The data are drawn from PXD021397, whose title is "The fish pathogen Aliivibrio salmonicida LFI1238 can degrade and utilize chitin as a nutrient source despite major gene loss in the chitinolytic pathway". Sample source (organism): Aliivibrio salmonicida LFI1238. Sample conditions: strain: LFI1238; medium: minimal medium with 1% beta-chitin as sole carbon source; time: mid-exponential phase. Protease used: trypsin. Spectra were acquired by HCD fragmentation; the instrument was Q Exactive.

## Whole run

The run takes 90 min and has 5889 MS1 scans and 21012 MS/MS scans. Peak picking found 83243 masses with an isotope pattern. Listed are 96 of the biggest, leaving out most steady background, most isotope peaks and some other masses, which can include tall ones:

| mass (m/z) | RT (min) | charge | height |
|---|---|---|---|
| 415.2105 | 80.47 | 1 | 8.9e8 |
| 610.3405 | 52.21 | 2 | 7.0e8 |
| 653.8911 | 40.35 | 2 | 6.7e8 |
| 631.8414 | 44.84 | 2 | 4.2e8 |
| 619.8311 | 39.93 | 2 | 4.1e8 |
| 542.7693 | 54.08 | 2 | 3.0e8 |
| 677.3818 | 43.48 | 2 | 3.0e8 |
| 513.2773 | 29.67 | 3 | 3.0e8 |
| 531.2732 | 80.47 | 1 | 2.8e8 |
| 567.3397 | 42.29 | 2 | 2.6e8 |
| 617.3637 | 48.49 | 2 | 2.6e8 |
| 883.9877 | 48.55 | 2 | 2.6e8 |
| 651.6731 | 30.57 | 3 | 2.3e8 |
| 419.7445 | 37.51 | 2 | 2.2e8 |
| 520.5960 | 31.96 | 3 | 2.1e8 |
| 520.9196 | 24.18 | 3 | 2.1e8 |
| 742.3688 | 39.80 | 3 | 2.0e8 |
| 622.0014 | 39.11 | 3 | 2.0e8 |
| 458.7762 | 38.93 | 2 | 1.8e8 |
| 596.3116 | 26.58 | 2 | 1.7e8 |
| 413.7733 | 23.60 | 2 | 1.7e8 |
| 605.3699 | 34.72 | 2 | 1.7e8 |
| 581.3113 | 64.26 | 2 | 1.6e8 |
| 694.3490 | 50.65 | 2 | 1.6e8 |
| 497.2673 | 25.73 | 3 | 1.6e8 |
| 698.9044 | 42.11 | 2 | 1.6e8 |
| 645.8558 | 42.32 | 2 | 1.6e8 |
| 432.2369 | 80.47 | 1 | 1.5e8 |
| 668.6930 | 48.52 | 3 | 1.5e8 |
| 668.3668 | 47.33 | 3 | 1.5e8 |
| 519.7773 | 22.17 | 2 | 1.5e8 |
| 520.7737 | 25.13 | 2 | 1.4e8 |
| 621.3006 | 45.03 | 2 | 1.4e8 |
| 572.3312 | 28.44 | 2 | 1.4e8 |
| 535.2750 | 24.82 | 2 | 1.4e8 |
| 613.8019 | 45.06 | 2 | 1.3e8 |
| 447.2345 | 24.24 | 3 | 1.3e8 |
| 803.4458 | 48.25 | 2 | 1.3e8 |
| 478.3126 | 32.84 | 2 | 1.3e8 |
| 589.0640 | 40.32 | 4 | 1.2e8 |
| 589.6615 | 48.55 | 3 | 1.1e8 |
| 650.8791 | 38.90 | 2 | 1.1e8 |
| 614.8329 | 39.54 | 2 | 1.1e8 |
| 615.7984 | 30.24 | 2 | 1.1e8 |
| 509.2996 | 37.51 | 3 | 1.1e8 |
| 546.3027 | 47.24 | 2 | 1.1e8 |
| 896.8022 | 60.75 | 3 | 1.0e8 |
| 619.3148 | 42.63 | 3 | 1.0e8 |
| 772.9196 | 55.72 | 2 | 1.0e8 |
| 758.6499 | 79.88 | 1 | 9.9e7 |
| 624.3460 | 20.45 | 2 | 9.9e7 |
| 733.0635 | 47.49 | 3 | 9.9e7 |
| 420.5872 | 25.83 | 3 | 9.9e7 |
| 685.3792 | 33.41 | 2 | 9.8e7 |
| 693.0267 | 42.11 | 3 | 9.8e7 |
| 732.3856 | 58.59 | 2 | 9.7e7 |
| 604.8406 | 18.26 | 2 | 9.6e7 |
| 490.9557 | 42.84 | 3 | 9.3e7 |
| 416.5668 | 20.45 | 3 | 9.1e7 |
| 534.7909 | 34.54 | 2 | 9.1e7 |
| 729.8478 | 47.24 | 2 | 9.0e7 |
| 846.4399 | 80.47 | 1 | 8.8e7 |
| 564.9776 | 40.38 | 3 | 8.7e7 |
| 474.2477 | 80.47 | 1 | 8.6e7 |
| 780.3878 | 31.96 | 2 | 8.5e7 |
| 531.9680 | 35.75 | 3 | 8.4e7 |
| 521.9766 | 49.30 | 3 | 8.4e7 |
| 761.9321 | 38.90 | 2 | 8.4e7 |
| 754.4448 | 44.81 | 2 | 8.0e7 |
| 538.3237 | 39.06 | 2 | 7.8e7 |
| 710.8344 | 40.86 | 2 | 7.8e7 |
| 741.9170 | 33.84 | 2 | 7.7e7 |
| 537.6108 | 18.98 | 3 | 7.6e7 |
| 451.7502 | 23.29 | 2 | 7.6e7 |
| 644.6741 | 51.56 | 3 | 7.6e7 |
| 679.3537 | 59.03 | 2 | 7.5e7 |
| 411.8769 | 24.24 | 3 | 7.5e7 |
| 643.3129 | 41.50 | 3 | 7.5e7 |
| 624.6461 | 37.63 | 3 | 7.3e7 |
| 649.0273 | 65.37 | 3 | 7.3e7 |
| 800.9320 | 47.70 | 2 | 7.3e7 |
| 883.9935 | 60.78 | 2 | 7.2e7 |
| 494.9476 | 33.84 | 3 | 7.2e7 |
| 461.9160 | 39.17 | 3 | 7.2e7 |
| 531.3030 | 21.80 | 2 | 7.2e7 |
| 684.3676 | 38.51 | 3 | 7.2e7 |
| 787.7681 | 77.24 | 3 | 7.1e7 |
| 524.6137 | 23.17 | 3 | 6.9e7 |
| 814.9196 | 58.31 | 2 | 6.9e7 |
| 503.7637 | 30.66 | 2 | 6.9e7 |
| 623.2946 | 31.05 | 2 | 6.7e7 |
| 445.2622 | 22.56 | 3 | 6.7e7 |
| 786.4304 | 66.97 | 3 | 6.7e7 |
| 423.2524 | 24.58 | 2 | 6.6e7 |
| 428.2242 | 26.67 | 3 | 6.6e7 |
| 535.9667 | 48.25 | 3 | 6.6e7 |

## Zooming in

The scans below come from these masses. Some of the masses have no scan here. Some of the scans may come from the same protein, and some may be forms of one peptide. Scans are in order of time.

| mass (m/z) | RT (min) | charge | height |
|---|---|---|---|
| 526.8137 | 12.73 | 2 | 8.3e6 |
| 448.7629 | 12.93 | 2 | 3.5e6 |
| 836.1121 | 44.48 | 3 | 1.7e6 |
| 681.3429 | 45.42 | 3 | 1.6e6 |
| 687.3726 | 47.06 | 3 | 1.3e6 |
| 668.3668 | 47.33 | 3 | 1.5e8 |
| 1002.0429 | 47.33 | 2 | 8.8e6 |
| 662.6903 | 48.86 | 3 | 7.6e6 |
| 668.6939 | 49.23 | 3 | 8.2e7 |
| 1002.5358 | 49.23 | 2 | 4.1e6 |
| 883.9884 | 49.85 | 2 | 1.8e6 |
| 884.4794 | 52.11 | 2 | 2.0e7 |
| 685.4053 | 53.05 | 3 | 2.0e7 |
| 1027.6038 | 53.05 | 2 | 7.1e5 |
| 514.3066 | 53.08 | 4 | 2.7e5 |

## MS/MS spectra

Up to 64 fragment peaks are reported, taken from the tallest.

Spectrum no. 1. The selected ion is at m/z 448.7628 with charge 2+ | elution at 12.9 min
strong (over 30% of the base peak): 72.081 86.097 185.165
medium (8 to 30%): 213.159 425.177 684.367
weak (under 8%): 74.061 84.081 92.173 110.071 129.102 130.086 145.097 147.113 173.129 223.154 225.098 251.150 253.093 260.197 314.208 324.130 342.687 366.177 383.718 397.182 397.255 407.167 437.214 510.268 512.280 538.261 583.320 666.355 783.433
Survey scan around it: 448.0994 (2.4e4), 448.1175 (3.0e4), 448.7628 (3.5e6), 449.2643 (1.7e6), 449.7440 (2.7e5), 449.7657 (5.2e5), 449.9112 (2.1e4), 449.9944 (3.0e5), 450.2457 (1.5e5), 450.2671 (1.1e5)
Candidate peptides: {"LVTADHIK": "almost certain"}
Protein: Alanine dehydrogenase (aladh, B6ENN0)
Fragment matches:
147.113 → y(1)
260.197 → y(2)
397.255 → y(3)
512.280 → y(4)
583.320 → y(5)
684.367 → y(6)
342.687 → y(6)^2
783.433 → y(7)
213.159 → b(2)
314.208 → b(3)
129.102 → y(1)-H2O
130.086 → y(1)-NH3
666.355 → y(6)-H2O
185.165 → a(2)
223.154 → internal-HI-CO
225.098 → internal-DH-CO
251.150 → internal-HI
253.093 → internal-DH
324.130 → internal-ADH
366.177 → internal-DHI
425.177 → internal-TADH
437.214 → internal-ADHI
72.081 → imm. V
74.061 → imm. T
84.081 → imm. K-NH3
86.097 → imm. L/I
110.071 → imm. H

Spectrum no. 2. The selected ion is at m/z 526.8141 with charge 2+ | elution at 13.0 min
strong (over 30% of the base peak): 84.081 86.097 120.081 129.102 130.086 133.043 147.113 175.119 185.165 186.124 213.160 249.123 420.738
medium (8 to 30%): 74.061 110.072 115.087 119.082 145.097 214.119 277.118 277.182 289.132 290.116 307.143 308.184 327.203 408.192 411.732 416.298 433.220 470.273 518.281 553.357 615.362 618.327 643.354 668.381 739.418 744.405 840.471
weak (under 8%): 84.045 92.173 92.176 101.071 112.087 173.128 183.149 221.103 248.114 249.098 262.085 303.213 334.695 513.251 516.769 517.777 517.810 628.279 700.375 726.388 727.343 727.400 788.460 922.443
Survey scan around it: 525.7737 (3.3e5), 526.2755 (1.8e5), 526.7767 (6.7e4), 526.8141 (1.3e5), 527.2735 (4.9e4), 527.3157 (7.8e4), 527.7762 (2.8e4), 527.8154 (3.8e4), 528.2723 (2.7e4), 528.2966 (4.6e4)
Relative to scan 1, the neutral mass is about 156.10 Da heavier. Recurring here: that scan's b(2). Shifted by that mass: that scan's y(1) to 303.213 (y(2) here), y(2) to 416.298 (y(3) here), y(3) to 553.357 (y(4) here), y(4) to 668.381 (y(5) here), y(5) to 739.418 (y(6) here).
Candidate peptides: {"LVTADHIKR": "almost certain"}
Protein: Alanine dehydrogenase (aladh, B6ENN0)
Fragment matches:
175.119 → y(1)
303.213 → y(2)
416.298 → y(3)
553.357 → y(4)
277.182 → y(4)^2
668.381 → y(5)
334.695 → y(5)^2
739.418 → y(6)
840.471 → y(7)
420.738 → y(7)^2
470.273 → y(8)^2
213.160 → b(2)
411.732 → y(7)-H2O^2
185.165 → a(2)
517.810 → prec-H2O^2
74.061 → imm. T
84.081 → imm. K-NH3
86.097 → imm. L/I
110.072 → imm. H
112.087 → imm. R-NH3
Looks chimeric with: FERPITC[Carbamidomethyl]K (2+, m/z 525.77): y(1) 147.113, b(2) 277.118, y(2) 307.143, y(3) 408.192, b(3) 433.220, y(5) 618.327, b(5) 643.354, b(6) 744.405

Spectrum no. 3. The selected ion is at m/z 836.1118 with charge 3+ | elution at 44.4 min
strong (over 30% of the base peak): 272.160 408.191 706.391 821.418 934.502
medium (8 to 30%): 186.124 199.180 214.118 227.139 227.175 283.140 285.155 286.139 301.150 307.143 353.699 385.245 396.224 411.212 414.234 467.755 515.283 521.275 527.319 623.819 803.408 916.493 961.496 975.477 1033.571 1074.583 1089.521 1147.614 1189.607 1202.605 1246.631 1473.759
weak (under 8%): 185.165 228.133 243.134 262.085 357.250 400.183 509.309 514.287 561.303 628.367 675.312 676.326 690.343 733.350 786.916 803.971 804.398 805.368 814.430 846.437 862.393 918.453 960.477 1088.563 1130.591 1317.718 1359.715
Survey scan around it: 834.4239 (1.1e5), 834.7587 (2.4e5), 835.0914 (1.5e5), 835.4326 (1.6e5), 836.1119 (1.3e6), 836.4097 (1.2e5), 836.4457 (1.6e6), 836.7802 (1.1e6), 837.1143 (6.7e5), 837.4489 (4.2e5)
Candidate peptides: {"SALLEDKGFLDGLNVIN[Deamidated]GKITC[Carbamidomethyl]K": "almost certain"}
Protein: Alanine dehydrogenase (aladh, B6ENN0)
Fragment matches:
307.143 → y(2)
408.191 → y(3)
521.275 → y(4)
706.391 → y(6)
353.699 → y(6)^2
821.418 → y(7)
411.212 → y(7)^2
934.502 → y(8)
467.755 → y(8)^2
1033.571 → y(9)
1147.614 → y(10)
1317.718 → y(12)
272.160 → b(3)
385.245 → b(4)
514.287 → b(5)
814.430 → b(8)
961.496 → b(9)
1074.583 → b(10)
1189.607 → b(11)
1246.631 → b(12)
623.819 → b(12)^2
1359.715 → b(13)
1473.759 → b(14)
786.916 → b(15)^2
803.408 → y(7)-H2O
804.398 → y(7)-NH3
916.493 → y(8)-H2O
1130.591 → y(10)-NH3
357.250 → a(4)
186.124 → internal-KG
199.180 → internal-LL-CO
214.118 → internal-NV
227.175 → internal-LL
228.133 → internal-LN
243.134 → internal-LE
262.085 → internal-TC[Carbamidomethyl]
285.155 → internal-GLN
286.139 → internal-LDG
301.150 → internal-DKG
400.183 → internal-DGLN
414.234 → internal-IN[Deamidated]GK

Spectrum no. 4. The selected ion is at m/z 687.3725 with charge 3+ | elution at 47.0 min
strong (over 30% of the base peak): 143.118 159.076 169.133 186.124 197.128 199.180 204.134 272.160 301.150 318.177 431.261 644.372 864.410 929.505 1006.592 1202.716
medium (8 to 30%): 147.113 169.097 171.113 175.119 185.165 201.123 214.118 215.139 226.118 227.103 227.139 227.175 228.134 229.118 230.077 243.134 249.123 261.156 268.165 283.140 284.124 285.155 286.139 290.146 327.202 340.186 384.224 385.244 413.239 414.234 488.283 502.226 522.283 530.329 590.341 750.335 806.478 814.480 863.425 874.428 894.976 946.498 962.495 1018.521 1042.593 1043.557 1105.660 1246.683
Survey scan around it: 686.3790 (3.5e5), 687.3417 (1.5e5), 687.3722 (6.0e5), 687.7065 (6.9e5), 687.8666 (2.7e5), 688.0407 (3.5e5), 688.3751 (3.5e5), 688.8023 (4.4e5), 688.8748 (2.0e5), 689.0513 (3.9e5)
Candidate peptides: {"SALLEDK[Carbamidomethyl]GFLDGLNVINGK": "about even", "SALLE[Carbamidomethyl]DKGFLDGLNVINGK": "less likely", "SALLED[Carbamidomethyl]KGFLDGLNVINGK": "less likely"}
Same sequence; the site is what is uncertain.
Protein: Alanine dehydrogenase (aladh, B6ENN0), if the peptide is right
Fragment matches for the leading candidate:
147.113 → y(1)
204.134 → y(2)
318.177 → y(3)
431.261 → y(4)
530.329 → y(5)
644.372 → y(6)
814.480 → y(8)
929.505 → y(9)
1042.593 → y(10)
1246.683 → y(12)
894.976 → y(16)^2
159.076 → b(2)
272.160 → b(3)
385.244 → b(4)
1018.521 → b(9)
186.124 → y(2)-H2O
301.150 → y(3)-NH3
414.234 → y(4)-NH3
285.155 → internal-GLN
286.139 → internal-LDG
327.202 → internal-LNV
384.224 → internal-GLNV

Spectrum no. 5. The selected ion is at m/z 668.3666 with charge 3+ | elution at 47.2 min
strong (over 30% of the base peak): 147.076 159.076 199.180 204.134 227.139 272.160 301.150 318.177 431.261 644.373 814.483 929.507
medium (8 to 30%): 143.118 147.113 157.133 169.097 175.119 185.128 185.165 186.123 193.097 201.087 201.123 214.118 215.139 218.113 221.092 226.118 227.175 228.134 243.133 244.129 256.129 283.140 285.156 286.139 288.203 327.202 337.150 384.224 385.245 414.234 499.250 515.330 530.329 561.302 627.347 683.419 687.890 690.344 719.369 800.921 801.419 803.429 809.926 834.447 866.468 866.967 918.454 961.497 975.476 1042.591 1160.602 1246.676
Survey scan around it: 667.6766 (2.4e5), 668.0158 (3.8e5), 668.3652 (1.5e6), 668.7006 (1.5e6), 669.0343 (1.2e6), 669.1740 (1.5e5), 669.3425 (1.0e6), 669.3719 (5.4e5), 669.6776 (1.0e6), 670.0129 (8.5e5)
Against scan 3, the neutral mass is about 503.24 Da lighter. Shared peaks include that scan's b(3), b(4) and b(9). Moved by the same mass: that scan's y(7) to 318.177 (y(3) here), y(8) to 431.261 (y(4) here), y(9) to 530.329 (y(5) here), y(10) to 644.373 (y(6) here), y(12) to 814.483 (y(8) here).
Candidate peptides: {"SALLEDKGFLDGLNVINGK": "almost certain"}
Protein: Alanine dehydrogenase (aladh, B6ENN0)
Fragment matches:
147.113 → y(1)
204.134 → y(2)
318.177 → y(3)
431.261 → y(4)
530.329 → y(5)
644.373 → y(6)
814.483 → y(8)
929.507 → y(9)
1042.591 → y(10)
1246.676 → y(12)
687.890 → y(13)^2
809.926 → y(15)^2
866.468 → y(16)^2
159.076 → b(2)
272.160 → b(3)
385.245 → b(4)
961.497 → b(9)
186.123 → y(2)-H2O
301.150 → y(3)-NH3
414.234 → y(4)-NH3
627.347 → y(6)-NH3
800.921 → y(15)-H2O^2
801.419 → y(15)-NH3^2
834.447 → b(16)-H2O^2
157.133 → internal-AL-CO
185.128 → internal-AL
199.180 → internal-LL-CO
214.118 → internal-NV
215.139 → internal-LE-CO
227.175 → internal-LL
228.134 → internal-LN
243.133 → internal-LE
244.129 → internal-DK
285.156 → internal-GLN
286.139 → internal-LDG
327.202 → internal-LNV
384.224 → internal-GLNV
866.967 → y(16)^2 13C

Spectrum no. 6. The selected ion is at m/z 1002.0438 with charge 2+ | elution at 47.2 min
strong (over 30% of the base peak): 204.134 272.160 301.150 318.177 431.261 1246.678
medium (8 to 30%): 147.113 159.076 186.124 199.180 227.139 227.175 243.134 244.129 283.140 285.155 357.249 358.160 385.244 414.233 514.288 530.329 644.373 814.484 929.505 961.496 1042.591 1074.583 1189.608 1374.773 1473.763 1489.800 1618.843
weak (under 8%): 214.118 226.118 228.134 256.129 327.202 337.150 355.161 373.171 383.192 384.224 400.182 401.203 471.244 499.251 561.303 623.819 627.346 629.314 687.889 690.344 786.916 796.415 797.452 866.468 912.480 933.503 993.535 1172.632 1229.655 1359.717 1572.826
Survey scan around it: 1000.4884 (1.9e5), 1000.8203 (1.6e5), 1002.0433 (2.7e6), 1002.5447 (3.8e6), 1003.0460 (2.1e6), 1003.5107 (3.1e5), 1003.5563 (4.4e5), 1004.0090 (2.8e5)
The same neutral mass as scan 5, at another charge and at about the same time. Shared peaks include that scan's y(5), y(6), y(8), y(9), y(10), y(12), y(13)^2 and y(16)^2.
Candidate peptides: {"SALLEDKGFLDGLNVINGK": "almost certain"}
Protein: Alanine dehydrogenase (aladh, B6ENN0)
Fragment matches:
147.113 → y(1)
204.134 → y(2)
318.177 → y(3)
431.261 → y(4)
530.329 → y(5)
644.373 → y(6)
814.484 → y(8)
929.505 → y(9)
1042.591 → y(10)
1246.678 → y(12)
1374.773 → y(13)
687.889 → y(13)^2
1489.800 → y(14)
1618.843 → y(15)
866.468 → y(16)^2
159.076 → b(2)
272.160 → b(3)
385.244 → b(4)
514.288 → b(5)
629.314 → b(6)
961.496 → b(9)
1074.583 → b(10)
1189.608 → b(11)
623.819 → b(12)^2
1359.717 → b(13)
1473.763 → b(14)
1572.826 → b(15)
786.916 → b(15)^2
186.124 → y(2)-H2O
301.150 → y(3)-NH3
414.233 → y(4)-NH3
627.346 → y(6)-NH3
797.452 → y(8)-NH3
912.480 → y(9)-NH3
1172.632 → y(11)-NH3
1229.655 → y(12)-NH3
796.415 → b(8)-H2O
357.249 → a(4)
933.503 → a(9)
993.535 → prec-NH3^2
199.180 → internal-LL-CO
214.118 → internal-NV
227.175 → internal-LL
228.134 → internal-LN
243.134 → internal-LE
244.129 → internal-DK
285.155 → internal-GLN
327.202 → internal-LNV
355.161 → internal-EDK-H2O
358.160 → internal-LED
373.171 → internal-EDK
384.224 → internal-GLNV
400.182 → internal-DGLN
471.244 → internal-LLED

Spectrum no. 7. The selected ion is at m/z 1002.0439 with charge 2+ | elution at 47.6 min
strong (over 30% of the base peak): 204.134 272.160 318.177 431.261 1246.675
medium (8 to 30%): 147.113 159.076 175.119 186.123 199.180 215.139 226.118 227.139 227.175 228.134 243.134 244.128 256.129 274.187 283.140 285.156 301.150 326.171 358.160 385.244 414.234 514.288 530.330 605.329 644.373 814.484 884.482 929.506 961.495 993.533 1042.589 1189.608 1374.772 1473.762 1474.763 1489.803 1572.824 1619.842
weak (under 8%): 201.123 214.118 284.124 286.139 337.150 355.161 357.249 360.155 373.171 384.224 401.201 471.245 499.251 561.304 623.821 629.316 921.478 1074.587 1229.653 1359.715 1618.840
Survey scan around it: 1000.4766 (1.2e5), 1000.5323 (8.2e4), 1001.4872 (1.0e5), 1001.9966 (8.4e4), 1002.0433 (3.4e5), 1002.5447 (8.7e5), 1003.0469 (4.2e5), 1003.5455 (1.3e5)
The same precursor as scan 6 and at about the same time. Recurring here: scan 6's y(6), y(8), y(9), y(10), y(12), y(13), y(14) and y(15).
Candidate peptides: {"SALLEDKGFLDGLNVINGK": "almost certain"}
Protein: Alanine dehydrogenase (aladh, B6ENN0)
Fragment matches:
147.113 → y(1)
204.134 → y(2)
318.177 → y(3)
431.261 → y(4)
530.330 → y(5)
644.373 → y(6)
814.484 → y(8)
929.506 → y(9)
1042.589 → y(10)
1246.675 → y(12)
1374.772 → y(13)
1489.803 → y(14)
1618.840 → y(15)
159.076 → b(2)
272.160 → b(3)
385.244 → b(4)
514.288 → b(5)
629.316 → b(6)
961.495 → b(9)
1074.587 → b(10)
1189.608 → b(11)
623.821 → b(12)^2
1359.715 → b(13)
1473.762 → b(14)
1572.824 → b(15)
186.123 → y(2)-H2O
301.150 → y(3)-NH3
414.234 → y(4)-NH3
1229.653 → y(12)-NH3
357.249 → a(4)
993.533 → prec-NH3^2
199.180 → internal-LL-CO
214.118 → internal-NV
215.139 → internal-LE-CO
227.175 → internal-LL
228.134 → internal-LN
243.134 → internal-LE
244.128 → internal-DK
285.156 → internal-GLN
286.139 → internal-LDG
355.161 → internal-EDK-H2O
358.160 → internal-LED
373.171 → internal-EDK
384.224 → internal-GLNV
471.245 → internal-LLED
1474.763 → b(14) 13C
1619.842 → y(15) 13C

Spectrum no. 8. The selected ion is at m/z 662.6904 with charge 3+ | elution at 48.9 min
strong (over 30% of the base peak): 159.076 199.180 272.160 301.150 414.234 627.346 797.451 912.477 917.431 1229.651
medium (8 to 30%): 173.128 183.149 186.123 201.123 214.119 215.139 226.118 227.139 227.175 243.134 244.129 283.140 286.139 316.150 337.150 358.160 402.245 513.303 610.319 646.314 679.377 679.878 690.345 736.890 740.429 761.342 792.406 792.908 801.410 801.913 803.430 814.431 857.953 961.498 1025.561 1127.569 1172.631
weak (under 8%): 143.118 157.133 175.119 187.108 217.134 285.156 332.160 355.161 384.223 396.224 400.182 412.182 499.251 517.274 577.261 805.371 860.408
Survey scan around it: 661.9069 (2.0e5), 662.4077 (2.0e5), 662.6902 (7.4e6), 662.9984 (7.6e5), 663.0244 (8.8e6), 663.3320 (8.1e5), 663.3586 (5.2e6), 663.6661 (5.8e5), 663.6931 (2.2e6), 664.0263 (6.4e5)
Compared with scan 6, the neutral mass is about 17.02 Da lighter. Recurring here: scan 6's b(2), b(3) and b(9). Shifted by that mass: that scan's y(3) to 301.150, y(4) to 414.234, y(5) to 513.303, y(6) to 627.346, y(8) to 797.451.
Candidate peptides: {"SALLEDKGFLDGLNVIN[Ammonia-loss]GK": "more likely than not"}
Protein: Alanine dehydrogenase (aladh, B6ENN0), if the peptide is right
Fragment matches:
301.150 → y(3)
414.234 → y(4)
513.303 → y(5)
627.346 → y(6)
740.429 → y(7)
797.451 → y(8)
912.477 → y(9)
1025.561 → y(10)
1172.631 → y(11)
1229.651 → y(12)
679.377 → y(13)^2
736.890 → y(14)^2
801.410 → y(15)^2
857.953 → y(16)^2
159.076 → b(2)
272.160 → b(3)
814.431 → b(8)
961.498 → b(9)
186.123 → y(2)-H2O
187.108 → y(2)-NH3
283.140 → y(3)-H2O
396.224 → y(4)-H2O
610.319 → y(6)-NH3
792.406 → y(15)-H2O^2
199.180 → internal-LL-CO
214.119 → internal-NV
215.139 → internal-LE-CO
227.175 → internal-LL
243.134 → internal-LE
244.129 → internal-DK
285.156 → internal-GLN
286.139 → internal-LDG
358.160 → internal-LED
384.223 → internal-GLNV
400.182 → internal-DGLN
679.878 → y(13)^2 13C
792.908 → y(15)-H2O^2 13C
801.913 → y(15)^2 13C

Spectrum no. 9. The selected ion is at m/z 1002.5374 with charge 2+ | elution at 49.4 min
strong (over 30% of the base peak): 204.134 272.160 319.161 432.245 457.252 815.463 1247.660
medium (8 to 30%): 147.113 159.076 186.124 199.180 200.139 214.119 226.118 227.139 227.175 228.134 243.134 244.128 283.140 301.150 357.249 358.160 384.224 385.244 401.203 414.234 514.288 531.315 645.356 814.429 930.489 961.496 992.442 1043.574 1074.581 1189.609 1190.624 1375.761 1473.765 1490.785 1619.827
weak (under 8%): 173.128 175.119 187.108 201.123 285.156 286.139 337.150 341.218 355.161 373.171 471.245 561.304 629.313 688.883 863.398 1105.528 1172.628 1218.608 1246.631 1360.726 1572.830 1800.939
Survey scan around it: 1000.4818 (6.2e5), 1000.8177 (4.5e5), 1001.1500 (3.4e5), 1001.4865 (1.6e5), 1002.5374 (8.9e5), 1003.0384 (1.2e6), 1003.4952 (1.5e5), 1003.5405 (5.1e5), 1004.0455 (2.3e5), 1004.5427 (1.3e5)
Relative to scan 5, this peptide measures about 0.98 Da heavier. Shared peaks include scan 5's b(2), b(3), b(4), b(9), y(1) and y(2). Shifted by that mass: that scan's y(3) to 319.161, y(4) to 432.245, y(5) to 531.315, y(6) to 645.356, y(8) to 815.463.
Candidate peptides: {"SALLEDKGFLDGLNVIN[Deamidated]GK": "almost certain"}
Protein: Alanine dehydrogenase (aladh, B6ENN0)
Fragment matches:
147.113 → y(1)
204.134 → y(2)
319.161 → y(3)
432.245 → y(4)
531.315 → y(5)
645.356 → y(6)
815.463 → y(8)
930.489 → y(9)
1043.574 → y(10)
1247.660 → y(12)
1375.761 → y(13)
1490.785 → y(14)
1619.827 → y(15)
159.076 → b(2)
272.160 → b(3)
385.244 → b(4)
514.288 → b(5)
629.313 → b(6)
814.429 → b(8)
961.496 → b(9)
1074.581 → b(10)
1189.609 → b(11)
1246.631 → b(12)
1473.765 → b(14)
1572.830 → b(15)
1800.939 → b(17)
186.124 → y(2)-H2O
187.108 → y(2)-NH3
301.150 → y(3)-H2O
414.234 → y(4)-H2O
1172.628 → y(11)-H2O
357.249 → a(4)
199.180 → internal-LL-CO
200.139 → internal-LN-CO
214.119 → internal-NV
227.175 → internal-LL
228.134 → internal-LN
243.134 → internal-LE
244.128 → internal-DK
285.156 → internal-GLN
286.139 → internal-LDG
355.161 → internal-EDK-H2O
358.160 → internal-LED
373.171 → internal-EDK
384.224 → internal-GLNV
471.245 → internal-LLED

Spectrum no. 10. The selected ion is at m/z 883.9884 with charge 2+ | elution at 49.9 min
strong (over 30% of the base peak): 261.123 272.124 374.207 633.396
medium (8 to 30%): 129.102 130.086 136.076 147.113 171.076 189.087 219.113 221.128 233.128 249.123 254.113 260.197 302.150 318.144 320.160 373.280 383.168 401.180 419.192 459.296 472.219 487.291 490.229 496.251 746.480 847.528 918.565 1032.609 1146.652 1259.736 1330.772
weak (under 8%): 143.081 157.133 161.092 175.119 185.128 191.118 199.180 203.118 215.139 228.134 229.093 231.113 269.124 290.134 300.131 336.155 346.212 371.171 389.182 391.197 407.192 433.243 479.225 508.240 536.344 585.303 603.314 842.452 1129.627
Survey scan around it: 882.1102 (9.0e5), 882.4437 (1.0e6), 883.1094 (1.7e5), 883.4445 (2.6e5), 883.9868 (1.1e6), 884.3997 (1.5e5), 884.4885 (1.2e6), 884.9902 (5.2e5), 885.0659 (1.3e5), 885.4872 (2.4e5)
Candidate peptides: {"TSTFALNNATLPYIIK": "almost certain"}
Protein: Alanine dehydrogenase (aladh, B6ENN0)
Fragment matches:
147.113 → y(1)
260.197 → y(2)
373.280 → y(3)
536.344 → y(4)
633.396 → y(5)
746.480 → y(6)
847.528 → y(7)
918.565 → y(8)
1032.609 → y(9)
1146.652 → y(10)
1259.736 → y(11)
1330.772 → y(12)
189.087 → b(2)
290.134 → b(3)
508.240 → b(5)
129.102 → y(1)-H2O
130.086 → y(1)-NH3
1129.627 → y(10)-NH3
171.076 → b(2)-H2O
272.124 → b(3)-H2O
419.192 → b(4)-H2O
490.229 → b(5)-H2O
603.314 → b(6)-H2O
161.092 → a(2)
157.133 → internal-AL-CO
185.128 → internal-AL
191.118 → internal-FA-CO
215.139 → internal-TL
219.113 → internal-FA
221.128 → internal-TF-CO
228.134 → internal-LN
229.093 → internal-NN
231.113 → internal-TF-H2O
233.128 → internal-PY-CO
249.123 → internal-TF
261.123 → internal-PY
300.131 → internal-NNA
302.150 → internal-TFA-H2O
318.144 → internal-STF-H2O
320.160 → internal-TFA
336.155 → internal-STF
374.207 → internal-LPY
401.180 → internal-NNAT
407.192 → internal-STFA
433.243 → internal-TFAL
487.291 → internal-LPYI
136.076 → imm. Y

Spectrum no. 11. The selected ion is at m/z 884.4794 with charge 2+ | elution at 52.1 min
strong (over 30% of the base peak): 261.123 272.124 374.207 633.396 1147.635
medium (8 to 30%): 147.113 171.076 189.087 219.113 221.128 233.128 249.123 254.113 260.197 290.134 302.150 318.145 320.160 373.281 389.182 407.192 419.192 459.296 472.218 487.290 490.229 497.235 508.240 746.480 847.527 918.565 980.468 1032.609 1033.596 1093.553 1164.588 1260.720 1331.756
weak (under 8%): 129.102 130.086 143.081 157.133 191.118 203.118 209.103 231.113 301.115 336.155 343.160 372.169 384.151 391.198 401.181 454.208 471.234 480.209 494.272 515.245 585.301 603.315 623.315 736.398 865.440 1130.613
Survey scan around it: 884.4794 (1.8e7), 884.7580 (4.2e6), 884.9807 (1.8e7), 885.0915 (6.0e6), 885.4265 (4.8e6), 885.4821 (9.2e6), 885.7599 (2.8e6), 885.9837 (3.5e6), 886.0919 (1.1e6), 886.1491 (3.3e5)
Against scan 10, the neutral mass is about 0.98 Da heavier. Recurring here: that scan's b(5), y(1), y(2), y(3), y(5), y(6), y(7) and y(8). Moved by the same mass: that scan's y(9) to 1033.596, y(10) to 1147.635, y(11) to 1260.720, y(12) to 1331.756.
Candidate peptides: {"TSTFALNN[Deamidated]ATLPYIIK": "more likely than not", "TSTFALN[Deamidated]NATLPYIIK": "less likely"}
Same sequence; the site is what is uncertain.
Protein: Alanine dehydrogenase (aladh, B6ENN0)
Fragment matches for the leading candidate:
147.113 → y(1)
260.197 → y(2)
373.281 → y(3)
633.396 → y(5)
746.480 → y(6)
847.527 → y(7)
918.565 → y(8)
1033.596 → y(9)
1147.635 → y(10)
1260.720 → y(11)
1331.756 → y(12)
189.087 → b(2)
290.134 → b(3)
508.240 → b(5)
129.102 → y(1)-H2O
130.086 → y(1)-NH3
1130.613 → y(10)-NH3
171.076 → b(2)-H2O
272.124 → b(3)-H2O
419.192 → b(4)-H2O
490.229 → b(5)-H2O
603.315 → b(6)-H2O
191.118 → internal-FA-CO
219.113 → internal-FA
221.128 → internal-TF-CO
231.113 → internal-TF-H2O
233.128 → internal-PY-CO
249.123 → internal-TF
261.123 → internal-PY
301.115 → internal-NN[Deamidated]A
302.150 → internal-TFA-H2O
318.145 → internal-STF-H2O
320.160 → internal-TFA
336.155 → internal-STF
343.160 → internal-LNN[Deamidated]
374.207 → internal-LPY
407.192 → internal-STFA
487.290 → internal-LPYI

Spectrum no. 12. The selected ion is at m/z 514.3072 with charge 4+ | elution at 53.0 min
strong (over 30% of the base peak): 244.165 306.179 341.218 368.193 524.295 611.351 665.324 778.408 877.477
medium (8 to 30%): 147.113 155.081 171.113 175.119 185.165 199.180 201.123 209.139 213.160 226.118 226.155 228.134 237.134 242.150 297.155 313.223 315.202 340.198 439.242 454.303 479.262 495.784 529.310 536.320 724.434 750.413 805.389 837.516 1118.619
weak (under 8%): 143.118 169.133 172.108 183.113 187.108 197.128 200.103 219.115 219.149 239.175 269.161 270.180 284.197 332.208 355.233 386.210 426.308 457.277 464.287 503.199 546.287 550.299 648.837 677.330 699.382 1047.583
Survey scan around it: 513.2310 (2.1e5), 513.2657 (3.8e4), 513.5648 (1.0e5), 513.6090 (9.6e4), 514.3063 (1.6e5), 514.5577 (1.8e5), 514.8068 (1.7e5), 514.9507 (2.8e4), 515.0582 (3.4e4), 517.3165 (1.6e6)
Candidate peptides: {"HVLEADLVIGAVLIPGAAAPK": "almost certain"}
Protein: Alanine dehydrogenase (aladh, B6ENN0)
Fragment matches:
147.113 → y(1)
244.165 → y(2)
315.202 → y(3)
457.277 → y(5)
611.351 → y(7)
306.179 → y(7)^2
724.434 → y(8)
837.516 → y(9)
237.134 → b(2)
479.262 → b(4)
550.299 → b(5)
665.324 → b(6)
778.408 → b(7)
877.477 → b(8)
439.242 → b(8)^2
495.784 → b(9)^2
1047.583 → b(10)
524.295 → b(10)^2
1118.619 → b(11)
226.155 → y(2)-H2O
332.208 → b(3)-H2O
209.139 → a(2)
750.413 → a(7)
143.118 → internal-IG-CO
155.081 → internal-PG
171.113 → internal-IG
185.165 → internal-VL-CO
200.103 → internal-GAA
213.160 → internal-VL
226.118 → internal-PGA
228.134 → internal-GAV
242.150 → internal-IGA
270.180 → internal-VIG
284.197 → internal-AVL
297.155 → internal-PGAA
341.218 → internal-VIGA
368.193 → internal-PGAAA

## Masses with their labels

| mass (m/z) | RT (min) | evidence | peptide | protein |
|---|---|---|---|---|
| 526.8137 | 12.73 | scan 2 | LVTADHIKR | aladh |
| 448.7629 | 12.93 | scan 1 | LVTADHIK | aladh |
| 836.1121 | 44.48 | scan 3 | SALLEDKGFLDGLNVIN[Deamidated]GKITC[Carbamidomethyl]K | aladh |
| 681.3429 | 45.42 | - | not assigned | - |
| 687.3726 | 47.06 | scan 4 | SALLEDK[Carbamidomethyl]GFLDGLNVINGK (uncertain) | aladh, if the peptide is right |
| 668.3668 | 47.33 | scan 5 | SALLEDKGFLDGLNVINGK | aladh |
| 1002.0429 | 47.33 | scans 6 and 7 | SALLEDKGFLDGLNVINGK | aladh |
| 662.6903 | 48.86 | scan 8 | SALLEDKGFLDGLNVIN[Ammonia-loss]GK (uncertain) | aladh, if the peptide is right |
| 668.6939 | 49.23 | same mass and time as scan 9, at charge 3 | SALLEDKGFLDGLNVIN[Deamidated]GK | aladh |
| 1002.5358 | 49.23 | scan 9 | SALLEDKGFLDGLNVIN[Deamidated]GK | aladh |
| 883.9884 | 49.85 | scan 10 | TSTFALNNATLPYIIK | aladh |
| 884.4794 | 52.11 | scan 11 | TSTFALNN[Deamidated]ATLPYIIK (site uncertain) | aladh |
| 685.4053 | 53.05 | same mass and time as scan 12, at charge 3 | HVLEADLVIGAVLIPGAAAPK | aladh |
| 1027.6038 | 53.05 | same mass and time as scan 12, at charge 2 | HVLEADLVIGAVLIPGAAAPK | aladh |
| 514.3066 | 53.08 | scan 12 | HVLEADLVIGAVLIPGAAAPK | aladh |

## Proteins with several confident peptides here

- Scans 1, 2, 3, 5, 6, 7, 9, 10, 11 and 12: 6 peptides of Alanine dehydrogenase (aladh, B6ENN0). These scans cover residues 228-257, 308-323 and 331-353 of its 372 residues. Scans 4 and 8 may belong here too.